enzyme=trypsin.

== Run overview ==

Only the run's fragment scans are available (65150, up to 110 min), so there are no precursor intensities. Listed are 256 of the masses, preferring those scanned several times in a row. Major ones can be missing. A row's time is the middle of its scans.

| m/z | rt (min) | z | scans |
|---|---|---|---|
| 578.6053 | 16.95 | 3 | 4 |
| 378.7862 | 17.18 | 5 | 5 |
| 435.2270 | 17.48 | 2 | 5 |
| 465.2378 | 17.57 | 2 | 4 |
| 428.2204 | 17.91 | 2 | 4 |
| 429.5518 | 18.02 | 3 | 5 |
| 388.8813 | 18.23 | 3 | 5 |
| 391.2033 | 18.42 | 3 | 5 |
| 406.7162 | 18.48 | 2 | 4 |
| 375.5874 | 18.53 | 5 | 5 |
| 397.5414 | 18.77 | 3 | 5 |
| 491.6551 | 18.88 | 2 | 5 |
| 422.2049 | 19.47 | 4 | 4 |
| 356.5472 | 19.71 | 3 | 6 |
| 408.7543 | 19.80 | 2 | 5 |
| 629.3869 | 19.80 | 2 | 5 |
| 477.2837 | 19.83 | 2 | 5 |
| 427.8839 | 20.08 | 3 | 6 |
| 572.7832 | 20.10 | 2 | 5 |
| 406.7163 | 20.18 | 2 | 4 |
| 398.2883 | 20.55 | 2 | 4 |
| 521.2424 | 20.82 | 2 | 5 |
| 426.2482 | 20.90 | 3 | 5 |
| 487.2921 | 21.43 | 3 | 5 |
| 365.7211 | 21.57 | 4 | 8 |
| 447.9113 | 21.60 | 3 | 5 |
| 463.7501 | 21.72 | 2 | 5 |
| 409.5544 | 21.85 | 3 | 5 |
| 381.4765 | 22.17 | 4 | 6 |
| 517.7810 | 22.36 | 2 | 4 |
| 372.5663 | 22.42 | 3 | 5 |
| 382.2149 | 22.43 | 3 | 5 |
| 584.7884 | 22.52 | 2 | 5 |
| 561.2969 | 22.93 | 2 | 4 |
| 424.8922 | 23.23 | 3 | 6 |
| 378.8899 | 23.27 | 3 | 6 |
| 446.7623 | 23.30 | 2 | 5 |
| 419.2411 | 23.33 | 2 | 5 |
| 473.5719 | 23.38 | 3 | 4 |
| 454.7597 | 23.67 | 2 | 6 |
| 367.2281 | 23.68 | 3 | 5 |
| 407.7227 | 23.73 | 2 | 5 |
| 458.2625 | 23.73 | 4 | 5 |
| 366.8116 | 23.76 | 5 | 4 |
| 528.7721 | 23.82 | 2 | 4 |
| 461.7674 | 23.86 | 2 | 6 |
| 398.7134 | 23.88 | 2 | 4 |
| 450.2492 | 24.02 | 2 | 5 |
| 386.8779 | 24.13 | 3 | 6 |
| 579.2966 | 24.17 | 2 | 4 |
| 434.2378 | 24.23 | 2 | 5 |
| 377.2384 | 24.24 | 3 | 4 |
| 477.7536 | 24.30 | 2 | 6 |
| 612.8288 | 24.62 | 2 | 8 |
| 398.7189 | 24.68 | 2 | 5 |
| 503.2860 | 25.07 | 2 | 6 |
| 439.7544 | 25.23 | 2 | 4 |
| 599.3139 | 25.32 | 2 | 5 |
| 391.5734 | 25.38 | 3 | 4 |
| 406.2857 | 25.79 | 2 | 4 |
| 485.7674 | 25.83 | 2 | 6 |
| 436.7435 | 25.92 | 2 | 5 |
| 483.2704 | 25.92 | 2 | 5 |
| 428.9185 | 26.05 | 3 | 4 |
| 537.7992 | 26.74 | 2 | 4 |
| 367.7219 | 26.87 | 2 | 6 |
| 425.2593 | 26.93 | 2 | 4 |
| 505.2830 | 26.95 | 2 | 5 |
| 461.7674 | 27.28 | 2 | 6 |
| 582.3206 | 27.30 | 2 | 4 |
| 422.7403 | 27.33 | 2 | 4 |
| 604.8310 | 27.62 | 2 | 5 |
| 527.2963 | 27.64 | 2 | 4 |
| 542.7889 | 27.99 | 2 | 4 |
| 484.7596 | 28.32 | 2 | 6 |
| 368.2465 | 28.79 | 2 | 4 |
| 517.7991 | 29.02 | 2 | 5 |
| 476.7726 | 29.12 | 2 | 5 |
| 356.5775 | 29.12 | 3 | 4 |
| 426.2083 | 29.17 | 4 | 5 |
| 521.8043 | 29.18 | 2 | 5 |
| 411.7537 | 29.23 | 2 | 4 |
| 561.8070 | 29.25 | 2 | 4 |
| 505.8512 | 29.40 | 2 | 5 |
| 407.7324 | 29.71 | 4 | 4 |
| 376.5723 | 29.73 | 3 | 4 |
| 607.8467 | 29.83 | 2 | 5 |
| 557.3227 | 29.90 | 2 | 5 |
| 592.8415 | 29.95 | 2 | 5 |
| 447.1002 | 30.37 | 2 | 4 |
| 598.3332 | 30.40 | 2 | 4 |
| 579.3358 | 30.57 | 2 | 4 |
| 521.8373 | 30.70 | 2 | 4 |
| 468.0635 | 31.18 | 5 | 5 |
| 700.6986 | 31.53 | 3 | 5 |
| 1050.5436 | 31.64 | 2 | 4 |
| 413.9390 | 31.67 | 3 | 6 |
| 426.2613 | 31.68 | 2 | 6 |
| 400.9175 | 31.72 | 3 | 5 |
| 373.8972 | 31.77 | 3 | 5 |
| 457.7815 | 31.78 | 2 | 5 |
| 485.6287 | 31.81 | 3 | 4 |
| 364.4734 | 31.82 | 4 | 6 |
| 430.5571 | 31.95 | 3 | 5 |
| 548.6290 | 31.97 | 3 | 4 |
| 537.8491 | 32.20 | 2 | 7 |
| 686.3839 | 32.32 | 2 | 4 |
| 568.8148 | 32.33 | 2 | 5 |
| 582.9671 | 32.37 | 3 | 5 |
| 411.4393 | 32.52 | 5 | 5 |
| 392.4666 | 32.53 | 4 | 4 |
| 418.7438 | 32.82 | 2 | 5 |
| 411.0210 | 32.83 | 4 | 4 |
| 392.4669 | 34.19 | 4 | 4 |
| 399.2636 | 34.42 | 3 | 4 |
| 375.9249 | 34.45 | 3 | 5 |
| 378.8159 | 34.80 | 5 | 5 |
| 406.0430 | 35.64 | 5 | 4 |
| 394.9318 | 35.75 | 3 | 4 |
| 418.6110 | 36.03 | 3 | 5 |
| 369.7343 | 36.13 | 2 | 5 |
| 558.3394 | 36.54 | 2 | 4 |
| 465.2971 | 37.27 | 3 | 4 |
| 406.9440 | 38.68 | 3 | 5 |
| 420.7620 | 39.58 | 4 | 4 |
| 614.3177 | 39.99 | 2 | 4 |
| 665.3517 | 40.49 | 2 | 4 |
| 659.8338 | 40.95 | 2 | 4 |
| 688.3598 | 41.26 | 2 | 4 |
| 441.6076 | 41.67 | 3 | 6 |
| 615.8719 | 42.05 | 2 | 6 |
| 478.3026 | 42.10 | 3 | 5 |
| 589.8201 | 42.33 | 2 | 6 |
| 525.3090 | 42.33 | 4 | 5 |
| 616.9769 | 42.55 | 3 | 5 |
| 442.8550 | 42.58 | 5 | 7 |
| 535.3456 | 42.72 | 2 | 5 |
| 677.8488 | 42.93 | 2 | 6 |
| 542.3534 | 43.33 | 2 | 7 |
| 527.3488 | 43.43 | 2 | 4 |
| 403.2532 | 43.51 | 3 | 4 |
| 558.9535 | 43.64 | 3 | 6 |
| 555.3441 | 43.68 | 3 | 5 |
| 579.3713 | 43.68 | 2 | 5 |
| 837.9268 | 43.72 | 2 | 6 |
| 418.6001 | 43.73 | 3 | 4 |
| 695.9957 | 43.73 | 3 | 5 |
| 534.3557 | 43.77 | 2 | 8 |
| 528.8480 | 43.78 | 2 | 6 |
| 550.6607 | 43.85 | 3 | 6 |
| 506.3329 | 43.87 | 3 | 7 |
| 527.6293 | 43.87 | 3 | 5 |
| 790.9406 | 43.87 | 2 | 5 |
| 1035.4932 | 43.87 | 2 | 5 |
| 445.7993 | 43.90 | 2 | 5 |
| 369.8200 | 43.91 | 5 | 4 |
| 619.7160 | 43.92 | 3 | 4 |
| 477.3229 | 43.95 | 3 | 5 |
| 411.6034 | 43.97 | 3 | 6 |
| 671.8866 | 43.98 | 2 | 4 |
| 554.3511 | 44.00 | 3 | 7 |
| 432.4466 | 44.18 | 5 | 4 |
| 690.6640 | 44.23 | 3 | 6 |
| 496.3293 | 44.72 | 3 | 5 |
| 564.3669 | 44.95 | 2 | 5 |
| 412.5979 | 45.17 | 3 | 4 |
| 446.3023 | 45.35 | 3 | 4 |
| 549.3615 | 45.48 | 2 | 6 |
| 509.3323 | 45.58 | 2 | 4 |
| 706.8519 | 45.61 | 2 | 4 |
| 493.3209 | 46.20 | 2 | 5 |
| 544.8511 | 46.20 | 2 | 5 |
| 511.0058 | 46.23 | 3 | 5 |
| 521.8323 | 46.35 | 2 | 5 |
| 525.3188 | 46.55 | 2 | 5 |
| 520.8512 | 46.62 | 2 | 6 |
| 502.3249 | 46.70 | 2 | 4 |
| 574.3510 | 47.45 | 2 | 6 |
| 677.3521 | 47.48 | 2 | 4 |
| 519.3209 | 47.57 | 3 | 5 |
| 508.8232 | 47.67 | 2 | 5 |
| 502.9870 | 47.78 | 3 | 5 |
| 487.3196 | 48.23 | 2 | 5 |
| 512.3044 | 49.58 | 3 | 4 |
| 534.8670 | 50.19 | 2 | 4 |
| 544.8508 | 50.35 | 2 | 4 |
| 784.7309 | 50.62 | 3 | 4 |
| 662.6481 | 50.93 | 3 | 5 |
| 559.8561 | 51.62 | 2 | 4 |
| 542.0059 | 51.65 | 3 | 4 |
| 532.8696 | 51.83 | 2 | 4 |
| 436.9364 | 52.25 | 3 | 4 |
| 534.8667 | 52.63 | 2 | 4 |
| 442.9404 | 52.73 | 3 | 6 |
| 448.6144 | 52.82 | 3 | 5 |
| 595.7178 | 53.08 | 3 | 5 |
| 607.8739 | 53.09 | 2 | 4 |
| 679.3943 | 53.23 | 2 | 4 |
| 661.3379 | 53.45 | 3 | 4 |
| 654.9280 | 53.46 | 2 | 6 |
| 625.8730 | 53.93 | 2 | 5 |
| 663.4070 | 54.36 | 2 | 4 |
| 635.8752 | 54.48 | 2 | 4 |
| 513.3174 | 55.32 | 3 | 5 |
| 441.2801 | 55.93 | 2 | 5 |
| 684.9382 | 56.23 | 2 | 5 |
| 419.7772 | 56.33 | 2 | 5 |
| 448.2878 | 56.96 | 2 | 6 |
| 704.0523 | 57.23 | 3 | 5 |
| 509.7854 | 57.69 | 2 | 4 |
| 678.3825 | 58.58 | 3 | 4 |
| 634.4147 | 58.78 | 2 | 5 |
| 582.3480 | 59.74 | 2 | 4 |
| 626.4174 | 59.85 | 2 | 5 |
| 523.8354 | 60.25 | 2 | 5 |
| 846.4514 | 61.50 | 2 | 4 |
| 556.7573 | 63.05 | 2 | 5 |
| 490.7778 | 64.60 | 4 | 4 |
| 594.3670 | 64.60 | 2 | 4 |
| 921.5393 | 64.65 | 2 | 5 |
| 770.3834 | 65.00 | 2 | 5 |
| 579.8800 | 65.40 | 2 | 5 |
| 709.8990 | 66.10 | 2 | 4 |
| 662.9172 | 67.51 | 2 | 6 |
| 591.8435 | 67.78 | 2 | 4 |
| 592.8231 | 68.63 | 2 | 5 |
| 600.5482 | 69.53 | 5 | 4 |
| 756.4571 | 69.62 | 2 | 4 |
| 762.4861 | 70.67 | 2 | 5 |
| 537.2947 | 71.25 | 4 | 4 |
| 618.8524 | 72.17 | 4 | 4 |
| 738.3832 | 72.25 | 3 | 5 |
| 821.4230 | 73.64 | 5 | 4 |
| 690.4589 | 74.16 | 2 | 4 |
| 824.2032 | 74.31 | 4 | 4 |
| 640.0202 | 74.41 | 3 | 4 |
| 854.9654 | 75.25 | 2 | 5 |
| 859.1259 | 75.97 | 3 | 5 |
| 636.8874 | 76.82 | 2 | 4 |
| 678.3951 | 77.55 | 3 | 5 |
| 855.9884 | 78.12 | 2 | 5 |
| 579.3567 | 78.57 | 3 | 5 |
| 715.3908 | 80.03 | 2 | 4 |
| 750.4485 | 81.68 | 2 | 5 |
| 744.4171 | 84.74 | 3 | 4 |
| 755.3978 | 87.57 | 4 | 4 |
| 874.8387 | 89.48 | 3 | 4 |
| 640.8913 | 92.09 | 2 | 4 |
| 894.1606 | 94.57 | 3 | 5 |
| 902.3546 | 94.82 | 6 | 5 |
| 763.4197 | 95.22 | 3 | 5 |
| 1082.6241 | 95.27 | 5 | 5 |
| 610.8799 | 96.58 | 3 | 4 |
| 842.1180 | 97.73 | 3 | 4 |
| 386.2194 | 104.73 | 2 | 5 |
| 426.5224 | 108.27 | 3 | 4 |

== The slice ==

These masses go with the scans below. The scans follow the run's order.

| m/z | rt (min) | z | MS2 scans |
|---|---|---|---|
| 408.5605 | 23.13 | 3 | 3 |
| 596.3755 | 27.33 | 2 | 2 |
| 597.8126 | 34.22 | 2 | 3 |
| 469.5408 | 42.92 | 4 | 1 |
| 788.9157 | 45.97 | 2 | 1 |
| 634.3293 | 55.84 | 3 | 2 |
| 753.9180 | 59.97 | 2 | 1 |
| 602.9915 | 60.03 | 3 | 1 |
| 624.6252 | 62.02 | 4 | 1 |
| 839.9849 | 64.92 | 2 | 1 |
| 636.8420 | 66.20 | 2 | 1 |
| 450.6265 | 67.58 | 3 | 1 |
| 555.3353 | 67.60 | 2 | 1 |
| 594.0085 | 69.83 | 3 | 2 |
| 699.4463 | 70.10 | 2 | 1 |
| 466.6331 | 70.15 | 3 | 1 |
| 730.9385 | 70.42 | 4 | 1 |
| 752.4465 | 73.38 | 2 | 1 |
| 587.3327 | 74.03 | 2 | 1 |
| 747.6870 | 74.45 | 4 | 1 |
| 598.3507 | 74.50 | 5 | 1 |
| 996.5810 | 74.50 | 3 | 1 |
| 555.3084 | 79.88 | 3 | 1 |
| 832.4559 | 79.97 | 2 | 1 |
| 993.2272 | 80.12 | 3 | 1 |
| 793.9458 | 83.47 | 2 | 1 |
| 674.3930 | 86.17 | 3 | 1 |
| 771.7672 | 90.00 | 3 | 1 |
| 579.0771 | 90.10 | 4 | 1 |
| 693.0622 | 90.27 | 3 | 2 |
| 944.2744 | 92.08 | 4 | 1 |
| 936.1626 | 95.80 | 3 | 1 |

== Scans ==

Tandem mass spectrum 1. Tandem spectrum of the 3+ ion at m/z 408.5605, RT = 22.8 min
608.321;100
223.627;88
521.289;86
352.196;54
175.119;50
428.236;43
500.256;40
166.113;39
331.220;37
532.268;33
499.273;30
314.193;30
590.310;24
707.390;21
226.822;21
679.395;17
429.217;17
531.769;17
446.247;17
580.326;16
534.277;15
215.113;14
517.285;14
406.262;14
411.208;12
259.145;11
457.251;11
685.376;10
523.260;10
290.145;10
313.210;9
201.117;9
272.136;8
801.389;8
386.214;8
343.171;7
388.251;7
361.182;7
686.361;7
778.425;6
Match: unidentified

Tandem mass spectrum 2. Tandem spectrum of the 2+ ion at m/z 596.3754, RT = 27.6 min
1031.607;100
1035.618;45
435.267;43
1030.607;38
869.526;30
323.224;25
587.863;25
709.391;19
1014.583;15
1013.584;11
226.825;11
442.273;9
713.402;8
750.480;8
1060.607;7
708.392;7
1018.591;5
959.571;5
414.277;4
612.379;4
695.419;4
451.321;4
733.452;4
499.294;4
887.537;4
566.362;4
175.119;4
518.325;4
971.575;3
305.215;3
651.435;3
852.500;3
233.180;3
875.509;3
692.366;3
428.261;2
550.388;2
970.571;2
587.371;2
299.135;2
Match: unassigned

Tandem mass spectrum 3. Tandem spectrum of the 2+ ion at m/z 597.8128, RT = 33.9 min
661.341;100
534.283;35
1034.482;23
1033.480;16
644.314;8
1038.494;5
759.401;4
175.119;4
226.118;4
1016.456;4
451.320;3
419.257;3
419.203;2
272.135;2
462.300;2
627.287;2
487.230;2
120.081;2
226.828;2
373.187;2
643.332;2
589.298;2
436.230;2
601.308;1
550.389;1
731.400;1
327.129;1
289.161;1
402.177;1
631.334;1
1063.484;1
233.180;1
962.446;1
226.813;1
Match: [TMTpro]-NDPQFNR
Match probability: 0.99
Runners-up: none
Peak identities: 661.341 y5; 534.283 b2; 644.314 y5-NH3; 759.401 b4; 175.119 y1; 226.118 internal PQ; 419.257 b1; 419.203 y3-NH3; 272.135 y2-NH3; 487.230 internal PQFN; 120.081 imm. F; 373.187 internal PQF; 589.298 precursor-NH3²⁺; 436.230 y3; 731.400 a4; 289.161 y2; 631.334 b3

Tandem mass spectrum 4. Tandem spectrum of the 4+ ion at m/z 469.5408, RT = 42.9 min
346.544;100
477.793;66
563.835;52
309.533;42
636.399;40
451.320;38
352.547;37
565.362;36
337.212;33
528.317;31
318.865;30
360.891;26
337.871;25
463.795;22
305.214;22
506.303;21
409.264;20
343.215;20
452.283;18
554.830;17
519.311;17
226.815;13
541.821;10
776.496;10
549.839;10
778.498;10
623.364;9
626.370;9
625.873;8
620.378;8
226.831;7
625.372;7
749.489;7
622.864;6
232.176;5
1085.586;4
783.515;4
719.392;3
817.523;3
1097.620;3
Match: [TMTpro]-RLGVSHTAIANK[TMTpro]
Match probability: 0.99
Runners-up: none
Peak identities: 477.793 b6²⁺; 563.835 b8²⁺; 636.399 y3; 451.320 y1; 352.547 b7³⁺; 565.362 y2; 528.317 b7²⁺; 318.865 b6³⁺; 305.214 whole tag; 409.264 b5²⁺; 452.283 y6-H2O²⁺; 554.830 b8-H2O²⁺; 519.311 b7-H2O²⁺; 620.378 b9²⁺; 749.489 y4; 622.864 y9²⁺; 817.523 b5

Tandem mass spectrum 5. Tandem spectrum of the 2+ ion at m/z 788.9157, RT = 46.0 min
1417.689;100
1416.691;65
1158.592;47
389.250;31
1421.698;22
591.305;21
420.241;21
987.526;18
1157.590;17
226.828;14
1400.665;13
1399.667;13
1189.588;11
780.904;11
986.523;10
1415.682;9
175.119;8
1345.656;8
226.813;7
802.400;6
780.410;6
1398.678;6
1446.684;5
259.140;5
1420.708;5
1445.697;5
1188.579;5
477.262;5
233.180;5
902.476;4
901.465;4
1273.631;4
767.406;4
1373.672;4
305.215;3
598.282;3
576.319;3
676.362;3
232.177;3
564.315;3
Match: [TMTpro]-DGNPNVTADITR
Match probability: 0.99
Runners-up: none
Peak identities: 389.250 y3; 591.305 b3; 420.241 b1; 1157.590 y11; 986.523 y9; 175.119 y1; 802.400 b5; 259.140 y2-NH3; 1188.579 b9; 477.262 b2; 901.465 b6; 305.215 whole tag; 598.282 internal PNVTAD; 676.362 y6

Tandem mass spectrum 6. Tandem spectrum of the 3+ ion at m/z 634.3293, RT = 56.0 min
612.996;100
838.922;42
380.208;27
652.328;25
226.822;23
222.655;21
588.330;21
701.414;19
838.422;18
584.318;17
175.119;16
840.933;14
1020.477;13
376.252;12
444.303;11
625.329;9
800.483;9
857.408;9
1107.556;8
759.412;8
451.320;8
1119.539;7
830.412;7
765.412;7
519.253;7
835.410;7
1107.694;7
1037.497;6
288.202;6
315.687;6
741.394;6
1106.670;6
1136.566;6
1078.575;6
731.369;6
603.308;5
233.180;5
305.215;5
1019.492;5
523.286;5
Match: [TMTpro]-AM[Oxidation]EIVYDEADLRR
Match probability: 0.99
Runners-up: none
Peak identities: 612.996 precursor-CH4SO³⁺; 380.208 y6²⁺; 652.328 b3; 222.655 y3²⁺; 588.330 b3-CH4SO; 701.414 b4-CH4SO; 175.119 y1; 1020.477 y8-NH3; 376.252 b1; 444.303 y3; 625.329 y10²⁺; 800.483 b5-CH4SO; 857.408 y7-NH3; 759.412 y6; 1119.539 y9-NH3; 765.412 b4; 519.253 y8²⁺; 1037.497 y8; 315.687 y5²⁺; 741.394 y6-H2O; 1136.566 y9; 1078.575 b7-CH4SO; 305.215 whole tag; 1019.492 y8-H2O; 523.286 b2

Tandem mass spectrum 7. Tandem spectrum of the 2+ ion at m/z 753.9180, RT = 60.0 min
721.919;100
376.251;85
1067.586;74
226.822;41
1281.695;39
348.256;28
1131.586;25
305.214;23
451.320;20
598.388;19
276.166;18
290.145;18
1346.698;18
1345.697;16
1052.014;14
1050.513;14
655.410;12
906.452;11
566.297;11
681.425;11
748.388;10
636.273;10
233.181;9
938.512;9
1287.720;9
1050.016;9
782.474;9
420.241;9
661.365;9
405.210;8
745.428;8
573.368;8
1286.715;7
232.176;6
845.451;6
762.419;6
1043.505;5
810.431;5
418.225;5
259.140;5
Match: [TMTpro]-APGMTM[Oxidation]FK[TMTpro]
Match probability: 0.99
Runners-up: none
Peak identities: 721.919 precursor-CH4SO²⁺; 376.251 b1; 1067.586 y7-CH4SO; 348.256 a1; 1131.586 y7; 305.214 whole tag; 451.320 y1; 598.388 y2; 566.297 y7²⁺; 681.425 y3-CH4SO; 782.474 y4-CH4SO; 661.365 b4; 745.428 y3; 845.451 b6-CH4SO; 762.419 b5

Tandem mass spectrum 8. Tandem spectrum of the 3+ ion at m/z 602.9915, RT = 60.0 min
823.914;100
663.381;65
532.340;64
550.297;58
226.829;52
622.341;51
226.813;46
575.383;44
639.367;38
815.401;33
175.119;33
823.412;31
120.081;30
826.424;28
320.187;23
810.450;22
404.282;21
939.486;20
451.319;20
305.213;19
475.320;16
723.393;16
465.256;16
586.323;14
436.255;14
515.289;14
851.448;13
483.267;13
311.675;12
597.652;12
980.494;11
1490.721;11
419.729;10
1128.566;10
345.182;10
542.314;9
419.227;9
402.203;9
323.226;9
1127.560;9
Match: [TMTpro]-MNIFEQTPPNRR
Match probability: 0.99
Runners-up: none
Peak identities: 663.381 b3; 550.297 b2; 622.341 y5-NH3; 639.367 y5; 175.119 y1; 120.081 imm. F; 320.187 y5²⁺; 810.450 b4; 939.486 b5; 305.213 whole tag; 723.393 y6-NH3; 465.256 internal PPNR; 436.255 b1; 851.448 y7-NH3; 311.675 y5-NH3²⁺; 980.494 y8-NH3; 1128.566 y9-NH3 13C; 542.314 y4; 1127.560 y9-NH3

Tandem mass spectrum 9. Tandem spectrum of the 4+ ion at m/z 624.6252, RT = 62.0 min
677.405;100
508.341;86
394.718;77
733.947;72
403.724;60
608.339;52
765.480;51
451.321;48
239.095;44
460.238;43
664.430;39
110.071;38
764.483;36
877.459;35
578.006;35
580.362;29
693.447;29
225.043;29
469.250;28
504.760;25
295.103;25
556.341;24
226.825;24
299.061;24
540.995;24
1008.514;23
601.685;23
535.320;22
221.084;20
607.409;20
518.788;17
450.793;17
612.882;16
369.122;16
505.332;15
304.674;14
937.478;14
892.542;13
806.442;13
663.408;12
Match: [TMTpro]-K[TMTpro]YPGGIELHQALEK[TMTpro]
Match probability: 0.99
Runners-up: none
Peak identities: 677.405 b7²⁺; 733.947 b8²⁺; 451.321 y1; 110.071 imm. H; 764.483 y4; 578.006 b10³⁺; 580.362 y2; 693.447 y3; 556.341 b5²⁺; 601.685 b11³⁺; 535.320 b9³⁺; 450.793 b2²⁺; 612.882 b6²⁺; 892.542 y5
Looks chimeric with: [TMTpro]-VGM[Oxidation]PTMAVTGVGK[TMTpro] (3+), giving 508.341 y2; 607.409 y3; 608.339 b3; 664.430 y4; 765.480 y5; 806.442 b5; 937.478 b6; 1008.514 b7

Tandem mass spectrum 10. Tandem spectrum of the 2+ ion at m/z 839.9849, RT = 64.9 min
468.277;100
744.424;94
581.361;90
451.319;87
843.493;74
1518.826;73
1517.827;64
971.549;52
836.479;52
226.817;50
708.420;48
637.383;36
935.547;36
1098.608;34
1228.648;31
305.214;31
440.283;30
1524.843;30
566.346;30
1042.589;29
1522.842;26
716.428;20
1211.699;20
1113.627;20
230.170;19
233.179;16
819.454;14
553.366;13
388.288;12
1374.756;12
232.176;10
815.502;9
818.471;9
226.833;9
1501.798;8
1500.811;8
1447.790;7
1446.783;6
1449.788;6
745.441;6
Match: [TMTpro]-YLYVQAADK[TMTpro]
Match probability: 0.99
Runners-up: none
Peak identities: 468.277 b1; 744.424 b3; 581.361 b2; 451.319 y1; 843.493 b4; 971.549 b5; 836.479 y5; 708.420 y4; 637.383 y3; 935.547 y6; 1098.608 y7; 1228.648 b8; 305.214 whole tag; 440.283 a1; 566.346 y2; 1042.589 b6; 716.428 a3; 1211.699 y8; 1113.627 b7; 819.454 y5-NH3; 553.366 a2; 815.502 a4; 818.471 y5-H2O

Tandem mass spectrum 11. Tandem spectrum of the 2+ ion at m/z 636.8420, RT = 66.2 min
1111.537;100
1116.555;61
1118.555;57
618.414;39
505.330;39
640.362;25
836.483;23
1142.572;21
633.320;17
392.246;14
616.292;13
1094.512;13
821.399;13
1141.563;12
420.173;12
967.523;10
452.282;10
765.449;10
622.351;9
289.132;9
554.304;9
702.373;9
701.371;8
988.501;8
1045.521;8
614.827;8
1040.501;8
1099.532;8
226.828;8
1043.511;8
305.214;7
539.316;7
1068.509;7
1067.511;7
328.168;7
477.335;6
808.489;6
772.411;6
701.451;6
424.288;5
Match: [TMTpro]-FSTPVMMR
Match probability: 0.99
Runners-up: none
Peak identities: 640.362 b3; 836.483 b5; 633.320 y5; 616.292 y5-NH3; 821.399 y7; 420.173 y3-NH3; 967.523 b6; 452.282 b1; 622.351 b3-H2O; 289.132 y2-NH3; 305.214 whole tag; 539.316 b2; 328.168 internal PVM; 808.489 a5; 424.288 a1
Looks chimeric with: [TMTpro]-SILM[Oxidation]PGGGTAFGPQPR (3+), giving 505.330 b2; 554.304 y5; 618.414 b3; 701.371 y6; 765.449 b4; 772.411 y7

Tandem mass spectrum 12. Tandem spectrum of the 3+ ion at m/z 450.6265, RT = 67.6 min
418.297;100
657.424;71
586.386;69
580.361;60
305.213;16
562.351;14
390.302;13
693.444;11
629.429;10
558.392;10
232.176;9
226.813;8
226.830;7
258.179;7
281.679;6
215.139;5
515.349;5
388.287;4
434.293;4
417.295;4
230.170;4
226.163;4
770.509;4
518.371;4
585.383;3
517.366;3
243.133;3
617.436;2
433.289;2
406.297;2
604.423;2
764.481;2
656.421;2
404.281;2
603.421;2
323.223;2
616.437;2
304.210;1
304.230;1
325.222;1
Match: [TMTpro]-LPAALEK[TMTpro]
Match probability: 0.95
Runners-up: none
Peak identities: 418.297 b1; 657.424 b4; 586.386 b3; 580.361 y2; 305.213 whole tag; 562.351 y2-H2O; 390.302 a1; 693.444 y3; 629.429 a4; 558.392 a3; 281.679 y2-H2O²⁺; 215.139 internal LE-CO; 515.349 b2; 434.293 y1-NH3; 226.163 y1²⁺; 770.509 b5; 243.133 internal LE; 764.481 y4

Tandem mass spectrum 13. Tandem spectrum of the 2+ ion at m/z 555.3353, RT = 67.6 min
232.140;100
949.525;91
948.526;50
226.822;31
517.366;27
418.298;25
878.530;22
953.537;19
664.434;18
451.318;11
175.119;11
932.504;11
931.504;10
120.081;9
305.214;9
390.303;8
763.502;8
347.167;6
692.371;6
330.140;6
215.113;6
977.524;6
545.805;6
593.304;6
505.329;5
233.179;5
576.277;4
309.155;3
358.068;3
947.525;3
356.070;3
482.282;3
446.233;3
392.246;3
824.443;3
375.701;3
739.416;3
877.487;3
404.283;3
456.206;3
Match: [TMTpro]-LVFVDGR
Match probability: 0.99
Runners-up: none
Peak identities: 232.140 y2; 517.366 b2; 418.298 b1; 878.530 b5; 664.434 b3; 175.119 y1; 120.081 imm. F; 305.214 whole tag; 390.303 a1; 763.502 b4; 347.167 y3; 692.371 y6; 330.140 y3-NH3; 215.113 y2-NH3; 593.304 y5; 576.277 y5-NH3; 446.233 y4

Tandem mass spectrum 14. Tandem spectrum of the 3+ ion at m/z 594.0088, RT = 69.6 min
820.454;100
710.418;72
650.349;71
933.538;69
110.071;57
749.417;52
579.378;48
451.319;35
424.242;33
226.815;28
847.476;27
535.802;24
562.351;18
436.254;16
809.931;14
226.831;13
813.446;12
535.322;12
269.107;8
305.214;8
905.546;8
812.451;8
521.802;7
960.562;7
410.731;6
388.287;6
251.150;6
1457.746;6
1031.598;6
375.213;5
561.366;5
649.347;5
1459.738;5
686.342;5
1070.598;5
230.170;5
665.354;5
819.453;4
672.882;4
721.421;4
Match: [TMTpro]-MVDVALHMQK[TMTpro]
Match probability: 0.99
Runners-up: none
Peak identities: 820.454 b5; 710.418 y3; 650.349 b3; 933.538 b6; 110.071 imm. H; 749.417 b4; 579.378 y2; 451.319 y1; 424.242 y4²⁺; 847.476 y4; 535.802 b7²⁺; 562.351 y2-NH3; 436.254 b1; 535.322 b2; 269.107 internal HM; 305.214 whole tag; 905.546 a6; 960.562 y5; 251.150 internal LH; 1031.598 y6; 561.366 y2-H2O; 1070.598 b7; 665.354 b9²⁺; 672.882 y9²⁺; 721.421 a4

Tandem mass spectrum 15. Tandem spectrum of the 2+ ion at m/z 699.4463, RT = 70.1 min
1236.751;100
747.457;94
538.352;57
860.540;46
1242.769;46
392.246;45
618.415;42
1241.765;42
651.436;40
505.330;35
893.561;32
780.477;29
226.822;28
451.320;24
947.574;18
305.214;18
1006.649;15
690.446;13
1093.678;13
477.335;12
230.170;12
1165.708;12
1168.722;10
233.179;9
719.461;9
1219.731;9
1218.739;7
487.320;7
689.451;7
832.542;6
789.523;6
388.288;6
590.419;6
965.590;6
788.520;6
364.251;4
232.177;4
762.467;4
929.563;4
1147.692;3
Match: [TMTpro]-SILEISK[TMTpro]
Match probability: 0.98
Runners-up: none
Peak identities: 747.457 b4; 538.352 y2; 860.540 b5; 392.246 b1; 618.415 b3; 651.436 y3; 505.330 b2; 893.561 y5; 780.477 y4; 451.320 y1; 947.574 b6; 305.214 whole tag; 1006.649 y6; 690.446 precursor-H2O²⁺; 477.335 a2; 719.461 a4; 487.320 b2-H2O; 832.542 a5; 590.419 a3; 364.251 a1; 762.467 y4-H2O; 929.563 b6-H2O

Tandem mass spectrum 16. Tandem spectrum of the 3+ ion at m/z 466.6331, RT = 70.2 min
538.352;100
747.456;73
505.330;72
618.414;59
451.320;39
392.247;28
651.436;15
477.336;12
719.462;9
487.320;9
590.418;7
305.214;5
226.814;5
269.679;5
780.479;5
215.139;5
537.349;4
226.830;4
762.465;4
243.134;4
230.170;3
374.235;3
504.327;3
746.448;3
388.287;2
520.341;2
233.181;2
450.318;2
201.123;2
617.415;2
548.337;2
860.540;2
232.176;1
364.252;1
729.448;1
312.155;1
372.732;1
The same neutral mass as scan 15, in a different charge state and at about the same time. Recurring here: that scan's b2, b3, b4, b5, y1, y2, y3 and y4.
Match: [TMTpro]-SILEISK[TMTpro]
Match probability: 0.98
Runners-up: none
Peak identities: 538.352 y2; 747.456 b4; 505.330 b2; 618.414 b3; 451.320 y1; 392.247 b1; 651.436 y3; 477.336 a2; 719.462 a4; 487.320 b2-H2O; 590.418 a3; 305.214 whole tag; 269.679 y2²⁺; 780.479 y4; 215.139 internal LE-CO; 762.465 y4-H2O; 243.134 internal LE; 520.341 y2-H2O; 201.123 internal IS; 860.540 b5; 364.252 a1; 729.448 b4-H2O

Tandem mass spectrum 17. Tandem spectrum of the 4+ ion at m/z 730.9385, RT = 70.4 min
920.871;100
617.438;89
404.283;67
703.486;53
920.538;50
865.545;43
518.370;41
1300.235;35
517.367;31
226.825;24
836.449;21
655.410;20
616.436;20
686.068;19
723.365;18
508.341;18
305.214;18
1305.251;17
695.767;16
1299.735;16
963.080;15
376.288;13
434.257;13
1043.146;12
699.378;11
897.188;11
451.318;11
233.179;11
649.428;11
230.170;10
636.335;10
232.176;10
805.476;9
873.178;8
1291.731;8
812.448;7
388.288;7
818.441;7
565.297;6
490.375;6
Match: [TMTpro]-EMASLPK[TMTpro]EEK[TMTpro]PLFGK[TMTpro]
Match probability: 0.99
Runners-up: none
Peak identities: 865.545 y5; 836.449 b5; 655.410 y3; 686.068 b10³⁺; 723.365 b4; 508.341 y2; 305.214 whole tag; 695.767 y10³⁺; 434.257 b1; 1043.146 y10²⁺; 451.318 y1; 649.428 y6²⁺; 636.335 b3; 812.448 b9²⁺; 818.441 b5-H2O; 565.297 b2

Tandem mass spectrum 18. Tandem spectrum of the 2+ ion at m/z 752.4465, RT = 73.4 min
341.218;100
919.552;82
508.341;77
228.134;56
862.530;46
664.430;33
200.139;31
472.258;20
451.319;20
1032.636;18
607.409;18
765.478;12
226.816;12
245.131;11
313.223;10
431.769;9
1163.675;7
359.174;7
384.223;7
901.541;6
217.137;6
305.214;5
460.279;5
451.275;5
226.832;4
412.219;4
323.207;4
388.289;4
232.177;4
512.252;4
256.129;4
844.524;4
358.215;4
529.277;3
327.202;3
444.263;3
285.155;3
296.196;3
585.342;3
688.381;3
Match: NILMIGPTGVGK[TMTpro]
Match probability: 0.99
Runners-up: none
Peak identities: 341.218 b3; 919.552 y7; 508.341 y2; 228.134 b2; 862.530 y6; 664.430 y4; 200.139 a2; 472.258 b4; 451.319 y1; 1032.636 y8; 607.409 y3; 765.478 y5; 245.131 internal LM; 313.223 a3; 431.769 y6²⁺; 1163.675 y9; 901.541 y7-H2O; 217.137 internal LM-CO; 305.214 whole tag; 460.279 y7²⁺; 451.275 y7-H2O²⁺; 412.219 internal PTGVG; 323.207 b3-H2O; 256.129 internal GPT; 844.524 y6-H2O; 358.215 internal ILM; 444.263 a4; 585.342 b5

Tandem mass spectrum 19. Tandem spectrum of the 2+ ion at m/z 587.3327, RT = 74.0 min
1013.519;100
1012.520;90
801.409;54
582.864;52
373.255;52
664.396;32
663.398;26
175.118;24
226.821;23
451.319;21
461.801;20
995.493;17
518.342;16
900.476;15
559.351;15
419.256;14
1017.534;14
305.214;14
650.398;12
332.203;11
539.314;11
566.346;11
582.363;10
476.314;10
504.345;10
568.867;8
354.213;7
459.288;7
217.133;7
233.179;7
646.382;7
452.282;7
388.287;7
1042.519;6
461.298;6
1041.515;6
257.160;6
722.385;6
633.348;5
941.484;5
Match: [TMTpro]-FSFDVVR
Match probability: 0.99
Runners-up: none
Peak identities: 801.409 b4; 373.255 y3; 175.118 y1; 900.476 b5; 305.214 whole tag; 539.314 b2; 452.282 b1; 257.160 y2-NH3; 722.385 y6

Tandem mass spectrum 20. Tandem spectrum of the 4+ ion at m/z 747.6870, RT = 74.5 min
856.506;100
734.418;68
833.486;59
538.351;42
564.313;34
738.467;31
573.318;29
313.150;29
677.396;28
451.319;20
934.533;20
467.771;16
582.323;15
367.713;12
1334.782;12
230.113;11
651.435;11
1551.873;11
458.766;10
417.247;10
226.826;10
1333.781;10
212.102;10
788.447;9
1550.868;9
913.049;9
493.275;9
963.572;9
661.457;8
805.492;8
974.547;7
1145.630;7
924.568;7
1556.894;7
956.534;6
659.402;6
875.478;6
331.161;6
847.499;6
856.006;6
Match: [TMTpro]-GMALGVTQTLPEK[TMTpro]ESVSLSK[TMTpro]
Match probability: 0.99
Runners-up: none
Peak identities: 856.506 y10²⁺; 734.418 b5; 833.486 b6; 538.351 y2; 564.313 b3; 738.467 y4; 313.150 internal TQT-H2O; 677.396 b4; 451.319 y1; 934.533 b7; 230.113 internal TQ; 651.435 y3; 212.102 internal TQ-H2O; 788.447 internal PEK[TMTpro]E; 913.049 y11²⁺; 493.275 b2; 963.572 y12²⁺; 805.492 a6; 974.547 internal PEK[TMTpro]ESV; 1145.630 b9-H2O; 924.568 y6; 659.402 internal PEK[TMTpro]; 875.478 internal PEK[TMTpro]ES; 331.161 internal TQT; 847.499 y10-H2O²⁺

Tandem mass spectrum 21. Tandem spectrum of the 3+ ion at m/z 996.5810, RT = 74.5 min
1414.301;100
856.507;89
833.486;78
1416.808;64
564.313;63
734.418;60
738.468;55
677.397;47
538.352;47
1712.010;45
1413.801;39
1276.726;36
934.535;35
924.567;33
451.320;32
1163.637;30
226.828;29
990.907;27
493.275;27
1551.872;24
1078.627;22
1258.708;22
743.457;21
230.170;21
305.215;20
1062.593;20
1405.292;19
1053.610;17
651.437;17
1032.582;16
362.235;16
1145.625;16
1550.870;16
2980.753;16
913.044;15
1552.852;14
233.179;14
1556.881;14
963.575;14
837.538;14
The same neutral mass as scan 20, in a different charge state and at about the same time. The peaks in common include scan 20's y1, y2, y3, y4, y6, y10²⁺, y11²⁺ and y12²⁺.
Match: [TMTpro]-GMALGVTQTLPEK[TMTpro]ESVSLSK[TMTpro]
Match probability: 0.99
Runners-up: none
Peak identities: 856.507 y10²⁺; 833.486 b6; 564.313 b3; 734.418 b5; 738.468 y4; 677.397 b4; 538.352 y2; 1712.010 y10; 1276.726 b10; 934.535 b7; 924.567 y6; 451.320 y1; 1163.637 b9; 990.907 precursor-NH3³⁺; 493.275 b2; 1258.708 b10-H2O; 743.457 y8²⁺; 305.215 whole tag; 1062.593 b8; 1053.610 y7; 651.437 y3; 1032.582 b14²⁺; 362.235 b1; 1145.625 b9-H2O; 913.044 y11²⁺; 963.575 y12²⁺; 837.538 y5

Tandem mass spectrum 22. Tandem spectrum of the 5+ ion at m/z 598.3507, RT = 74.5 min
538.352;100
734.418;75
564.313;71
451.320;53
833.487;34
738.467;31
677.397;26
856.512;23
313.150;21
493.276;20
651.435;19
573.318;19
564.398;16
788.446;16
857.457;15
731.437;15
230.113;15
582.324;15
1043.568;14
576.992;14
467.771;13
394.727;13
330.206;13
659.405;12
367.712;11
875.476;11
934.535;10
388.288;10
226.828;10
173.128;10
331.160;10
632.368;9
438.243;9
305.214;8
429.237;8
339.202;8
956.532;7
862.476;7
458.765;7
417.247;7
The same neutral mass as scan 20, at another charge and at about the same time. The peaks in common include scan 20's b5, b6, b7, y1, y2, y3, y4 and y10²⁺.
Match: [TMTpro]-GMALGVTQTLPEK[TMTpro]ESVSLSK[TMTpro]
Match probability: 0.99
Runners-up: none
Peak identities: 538.352 y2; 734.418 b5; 564.313 b3; 451.320 y1; 833.487 b6; 738.467 y4; 677.397 b4; 856.512 y10²⁺; 313.150 internal TQT-H2O; 493.276 b2; 651.435 y3; 788.446 internal PEK[TMTpro]E; 230.113 internal TQ; 659.405 internal PEK[TMTpro]; 875.476 internal PEK[TMTpro]ES; 934.535 b7; 331.160 internal TQT; 305.214 whole tag

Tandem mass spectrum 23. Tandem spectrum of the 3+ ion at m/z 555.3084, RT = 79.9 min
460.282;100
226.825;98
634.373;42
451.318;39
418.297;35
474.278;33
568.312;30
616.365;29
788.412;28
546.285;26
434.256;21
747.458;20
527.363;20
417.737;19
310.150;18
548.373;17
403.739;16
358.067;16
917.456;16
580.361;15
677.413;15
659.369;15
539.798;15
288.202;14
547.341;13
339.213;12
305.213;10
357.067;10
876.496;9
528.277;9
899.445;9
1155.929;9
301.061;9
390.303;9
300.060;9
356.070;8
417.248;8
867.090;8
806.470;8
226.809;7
Match: [TMTpro]-ELSLEEIEEIR
Match probability: 0.99
Runners-up: none
Peak identities: 634.373 b3; 616.365 b3-H2O; 788.412 y6; 546.285 y4; 434.256 b1; 747.458 b4; 917.456 y7; 659.369 y5; 288.202 y2; 547.341 b2; 305.213 whole tag; 876.496 b5; 528.277 y4-H2O; 899.445 y7-H2O; 417.248 y3

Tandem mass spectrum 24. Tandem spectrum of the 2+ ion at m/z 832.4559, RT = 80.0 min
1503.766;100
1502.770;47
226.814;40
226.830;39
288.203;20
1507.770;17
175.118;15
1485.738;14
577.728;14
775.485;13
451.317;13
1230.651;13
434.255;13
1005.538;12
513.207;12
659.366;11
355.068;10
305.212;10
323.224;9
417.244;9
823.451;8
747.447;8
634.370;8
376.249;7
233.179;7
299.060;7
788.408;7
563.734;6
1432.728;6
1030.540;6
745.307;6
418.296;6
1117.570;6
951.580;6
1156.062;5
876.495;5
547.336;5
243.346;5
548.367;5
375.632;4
Same neutral mass as scan 23, in a different charge state and at about the same time. Recurring here: scan 23's b2, b3, b4, b5, y2, y3, y5 and y6.
Match: [TMTpro]-ELSLEEIEEIR
Match probability: 0.99
Runners-up: none
Peak identities: 288.203 y2; 175.118 y1; 1230.651 y10; 434.255 b1; 1005.538 b6; 659.366 y5; 305.212 whole tag; 417.244 y3; 823.451 precursor-H2O²⁺; 747.447 b4; 634.370 b3; 788.408 y6; 1030.540 y8; 1117.570 y9; 876.495 b5; 547.336 b2

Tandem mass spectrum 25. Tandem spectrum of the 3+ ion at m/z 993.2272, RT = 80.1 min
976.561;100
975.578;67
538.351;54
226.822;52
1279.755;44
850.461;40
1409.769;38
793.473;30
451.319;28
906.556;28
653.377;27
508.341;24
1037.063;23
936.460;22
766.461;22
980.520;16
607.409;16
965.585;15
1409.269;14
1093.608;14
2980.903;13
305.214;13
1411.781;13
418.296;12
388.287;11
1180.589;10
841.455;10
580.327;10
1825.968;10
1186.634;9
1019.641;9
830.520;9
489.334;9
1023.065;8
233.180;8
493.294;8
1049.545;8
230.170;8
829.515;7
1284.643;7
Match: not identified

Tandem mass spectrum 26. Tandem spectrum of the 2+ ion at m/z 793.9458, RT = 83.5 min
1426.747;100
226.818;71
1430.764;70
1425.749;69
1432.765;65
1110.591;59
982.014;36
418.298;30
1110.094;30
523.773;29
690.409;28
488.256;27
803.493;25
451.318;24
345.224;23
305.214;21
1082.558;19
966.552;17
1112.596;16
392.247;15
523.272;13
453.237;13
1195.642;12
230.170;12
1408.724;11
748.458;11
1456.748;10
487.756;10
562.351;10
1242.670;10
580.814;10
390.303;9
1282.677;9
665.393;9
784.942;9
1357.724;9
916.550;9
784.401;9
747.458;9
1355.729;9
Match: [TMTpro]-SLGQLYFELGR
Match probability: 0.99
Runners-up: none
Peak identities: 690.409 b4; 803.493 b5; 345.224 y3; 305.214 whole tag; 1082.558 y9; 966.552 b6; 392.247 b1; 1195.642 y10; 562.351 b3; 1242.670 b8; 784.942 precursor-H2O²⁺; 784.401 y6

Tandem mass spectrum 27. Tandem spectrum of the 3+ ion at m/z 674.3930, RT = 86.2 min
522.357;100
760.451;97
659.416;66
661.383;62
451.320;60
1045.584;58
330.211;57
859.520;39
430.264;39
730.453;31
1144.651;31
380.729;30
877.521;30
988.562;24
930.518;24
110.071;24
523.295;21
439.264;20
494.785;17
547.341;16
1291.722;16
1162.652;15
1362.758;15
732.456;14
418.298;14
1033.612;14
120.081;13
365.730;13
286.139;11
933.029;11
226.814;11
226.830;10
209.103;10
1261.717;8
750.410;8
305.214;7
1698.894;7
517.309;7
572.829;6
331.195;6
Match: [TMTpro]-LENVVEGVFAHAK[TMTpro]
Match probability: 0.99
Runners-up: none
Peak identities: 522.357 y2; 760.451 b4; 659.416 y3; 661.383 b3; 451.320 y1; 1045.584 b7; 330.211 y3²⁺; 859.520 b5; 730.453 y4; 1144.651 b8; 877.521 y5; 988.562 b6; 110.071 imm. H; 439.264 y5²⁺; 547.341 b2; 1291.722 b9; 1162.652 y8; 1362.758 b10; 732.456 a4; 418.298 b1; 1033.612 y7; 120.081 imm. F; 365.730 y4²⁺; 286.139 internal VEG; 209.103 internal AH; 1261.717 y9; 750.410 b11²⁺; 305.214 whole tag; 517.309 y7²⁺; 572.829 y8-H2O²⁺

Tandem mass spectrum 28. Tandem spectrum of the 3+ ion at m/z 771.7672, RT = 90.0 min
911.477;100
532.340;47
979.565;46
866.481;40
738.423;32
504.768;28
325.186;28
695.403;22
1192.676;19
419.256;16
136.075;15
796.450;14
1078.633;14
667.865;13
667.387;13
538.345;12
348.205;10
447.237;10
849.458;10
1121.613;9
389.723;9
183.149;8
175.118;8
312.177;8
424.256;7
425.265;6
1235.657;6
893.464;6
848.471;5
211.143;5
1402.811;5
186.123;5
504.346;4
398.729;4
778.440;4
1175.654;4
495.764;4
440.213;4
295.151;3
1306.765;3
Match: [TMTpro]-NIYTDPLNVLQAELLHR
Match probability: 0.99
Runners-up: none
Peak identities: 911.477 b5; 532.340 b2; 979.565 y8; 866.481 y7; 738.423 y6; 325.186 internal PLN; 695.403 b3; 1192.676 y10; 419.256 b1; 136.075 imm. Y; 796.450 b4; 1078.633 y9; 667.387 y5; 538.345 y4; 849.458 y7-NH3; 1121.613 b7; 183.149 internal PL-CO; 175.118 y1; 312.177 y2; 424.256 internal PLNV; 425.265 y3; 1235.657 b8; 893.464 b5-H2O; 848.471 y7-H2O; 211.143 internal PL; 1402.811 y12; 504.346 a2; 778.440 b4-H2O; 1175.654 y10-NH3; 440.213 internal DPLN; 295.151 y2-NH3

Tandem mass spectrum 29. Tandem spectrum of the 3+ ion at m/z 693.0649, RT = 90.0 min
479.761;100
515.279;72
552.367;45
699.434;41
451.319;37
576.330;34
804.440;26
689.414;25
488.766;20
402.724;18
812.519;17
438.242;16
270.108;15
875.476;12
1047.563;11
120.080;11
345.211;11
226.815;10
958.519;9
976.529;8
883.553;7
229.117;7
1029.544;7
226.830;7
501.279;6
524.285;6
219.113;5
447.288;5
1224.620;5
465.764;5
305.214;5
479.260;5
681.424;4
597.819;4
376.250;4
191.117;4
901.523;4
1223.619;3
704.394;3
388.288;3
Match: [TMTpro]-AAEIDATAFALFTK[TMTpro]
Match probability: 0.99
Runners-up: none
Peak identities: 552.367 y2; 699.434 y3; 451.319 y1; 576.330 b3; 804.440 b5; 689.414 b4; 812.519 y4; 875.476 b6; 1047.563 b8; 120.080 imm. F; 958.519 b7-H2O; 976.529 b7; 883.553 y5; 229.117 internal ID; 1029.544 b8-H2O; 219.113 internal AF; 447.288 b2; 305.214 whole tag; 681.424 y3-H2O; 376.250 b1; 191.117 internal AF-CO

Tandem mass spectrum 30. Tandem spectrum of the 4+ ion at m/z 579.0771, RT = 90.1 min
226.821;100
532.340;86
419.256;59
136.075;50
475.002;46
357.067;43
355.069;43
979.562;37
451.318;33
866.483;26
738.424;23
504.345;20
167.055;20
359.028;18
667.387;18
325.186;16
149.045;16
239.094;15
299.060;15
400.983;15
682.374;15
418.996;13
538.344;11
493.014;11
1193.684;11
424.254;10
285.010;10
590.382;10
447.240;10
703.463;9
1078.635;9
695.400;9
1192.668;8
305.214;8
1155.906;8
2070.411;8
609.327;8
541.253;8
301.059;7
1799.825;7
The same neutral mass as scan 28, at another charge and at about the same time. Shared peaks include scan 28's b3, y4, y5, y6, y7, y8, y9 and y10.
Match: [TMTpro]-NIYTDPLNVLQAELLHR
Match probability: 0.99
Runners-up: none
Peak identities: 532.340 b2; 419.256 b1; 136.075 imm. Y; 979.562 y8; 866.483 y7; 738.424 y6; 504.345 a2; 667.387 y5; 325.186 internal PLN; 538.344 y4; 424.254 internal PLNV; 1078.635 y9; 695.400 b3; 1192.668 y10; 305.214 whole tag

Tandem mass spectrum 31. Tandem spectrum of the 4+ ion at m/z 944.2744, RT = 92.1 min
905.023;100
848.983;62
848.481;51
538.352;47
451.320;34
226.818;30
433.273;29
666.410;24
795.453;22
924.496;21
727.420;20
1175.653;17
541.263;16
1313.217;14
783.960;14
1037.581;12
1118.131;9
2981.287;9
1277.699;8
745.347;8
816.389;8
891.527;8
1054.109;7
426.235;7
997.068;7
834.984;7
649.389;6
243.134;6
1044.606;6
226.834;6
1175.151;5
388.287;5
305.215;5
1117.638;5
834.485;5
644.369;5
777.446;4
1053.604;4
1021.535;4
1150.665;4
Match: [TMTpro]-QPNFTEK[TMTpro]LELPSLQDFGALLEEQSK[TMTpro]
Match probability: 0.99
Runners-up: none
Peak identities: 905.023 b10²⁺; 848.983 b9²⁺ 13C; 848.481 b9²⁺; 538.352 y2; 451.320 y1; 433.273 b1; 666.410 y3; 795.453 y4; 924.496 y5; 727.420 b7²⁺; 541.263 internal PSLQD; 783.960 b8²⁺; 1037.581 y6; 1118.131 b14²⁺ 13C; 1054.109 b13²⁺ 13C; 426.235 internal PSLQ; 997.068 b12²⁺; 649.389 y3-NH3; 243.134 internal LE; 1044.606 b13-H2O²⁺; 1175.151 b15²⁺; 305.215 whole tag; 1117.638 b14²⁺; 644.369 b3; 777.446 y4-H2O; 1053.604 b13²⁺; 1021.535 b6; 1150.665 y7

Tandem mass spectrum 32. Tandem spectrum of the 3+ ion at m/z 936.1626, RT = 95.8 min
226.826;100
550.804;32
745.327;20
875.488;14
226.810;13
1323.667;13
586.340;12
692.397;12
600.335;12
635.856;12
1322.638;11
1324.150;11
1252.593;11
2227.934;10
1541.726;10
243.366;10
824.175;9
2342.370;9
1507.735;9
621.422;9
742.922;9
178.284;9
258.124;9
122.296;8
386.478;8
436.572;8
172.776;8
Match: [TMTpro]-RDDAIPQVALTASVMDAMLELSR
Match probability: 0.90
Runners-up: none
Peak identities: 550.804 b7²⁺; 875.488 b5; 692.397 b10²⁺; 600.335 b8²⁺; 635.856 b9²⁺; 1322.638 y12; 742.922 b11²⁺

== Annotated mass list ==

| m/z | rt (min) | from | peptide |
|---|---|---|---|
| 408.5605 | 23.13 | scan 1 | unlabelled |
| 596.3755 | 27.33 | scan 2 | unlabelled |
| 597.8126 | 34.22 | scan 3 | [TMTpro]-NDPQFNR |
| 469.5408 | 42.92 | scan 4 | [TMTpro]-RLGVSHTAIANK[TMTpro] |
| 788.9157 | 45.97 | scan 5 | [TMTpro]-DGNPNVTADITR |
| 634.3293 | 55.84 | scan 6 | [TMTpro]-AM[Oxidation]EIVYDEADLRR |
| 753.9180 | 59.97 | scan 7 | [TMTpro]-APGMTM[Oxidation]FK[TMTpro] |
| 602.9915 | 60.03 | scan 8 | [TMTpro]-MNIFEQTPPNRR |
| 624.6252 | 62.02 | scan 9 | [TMTpro]-K[TMTpro]YPGGIELHQALEK[TMTpro] |
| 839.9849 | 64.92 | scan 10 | [TMTpro]-YLYVQAADK[TMTpro] |
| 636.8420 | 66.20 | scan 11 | [TMTpro]-FSTPVMMR |
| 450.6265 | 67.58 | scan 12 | [TMTpro]-LPAALEK[TMTpro] |
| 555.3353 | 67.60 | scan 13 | [TMTpro]-LVFVDGR |
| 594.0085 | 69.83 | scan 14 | [TMTpro]-MVDVALHMQK[TMTpro] |
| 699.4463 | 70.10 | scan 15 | [TMTpro]-SILEISK[TMTpro] |
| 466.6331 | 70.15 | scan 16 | [TMTpro]-SILEISK[TMTpro] |
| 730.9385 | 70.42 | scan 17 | [TMTpro]-EMASLPK[TMTpro]EEK[TMTpro]PLFGK[TMTpro] |
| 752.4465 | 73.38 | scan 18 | NILMIGPTGVGK[TMTpro] |
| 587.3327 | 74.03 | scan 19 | [TMTpro]-FSFDVVR |
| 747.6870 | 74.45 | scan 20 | [TMTpro]-GMALGVTQTLPEK[TMTpro]ESVSLSK[TMTpro] |
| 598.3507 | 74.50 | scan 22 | [TMTpro]-GMALGVTQTLPEK[TMTpro]ESVSLSK[TMTpro] |
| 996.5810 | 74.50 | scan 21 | [TMTpro]-GMALGVTQTLPEK[TMTpro]ESVSLSK[TMTpro] |
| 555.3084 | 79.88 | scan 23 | [TMTpro]-ELSLEEIEEIR |
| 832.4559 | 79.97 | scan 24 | [TMTpro]-ELSLEEIEEIR |
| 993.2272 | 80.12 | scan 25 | unlabelled |
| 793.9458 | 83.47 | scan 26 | [TMTpro]-SLGQLYFELGR |
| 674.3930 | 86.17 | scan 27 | [TMTpro]-LENVVEGVFAHAK[TMTpro] |
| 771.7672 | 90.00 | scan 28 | [TMTpro]-NIYTDPLNVLQAELLHR |
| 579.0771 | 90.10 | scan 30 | [TMTpro]-NIYTDPLNVLQAELLHR |
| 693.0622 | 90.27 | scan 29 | [TMTpro]-AAEIDATAFALFTK[TMTpro] |
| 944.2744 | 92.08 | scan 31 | [TMTpro]-QPNFTEK[TMTpro]LELPSLQDFGALLEEQSK[TMTpro] |
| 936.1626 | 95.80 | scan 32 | [TMTpro]-RDDAIPQVALTASVMDAMLELSR |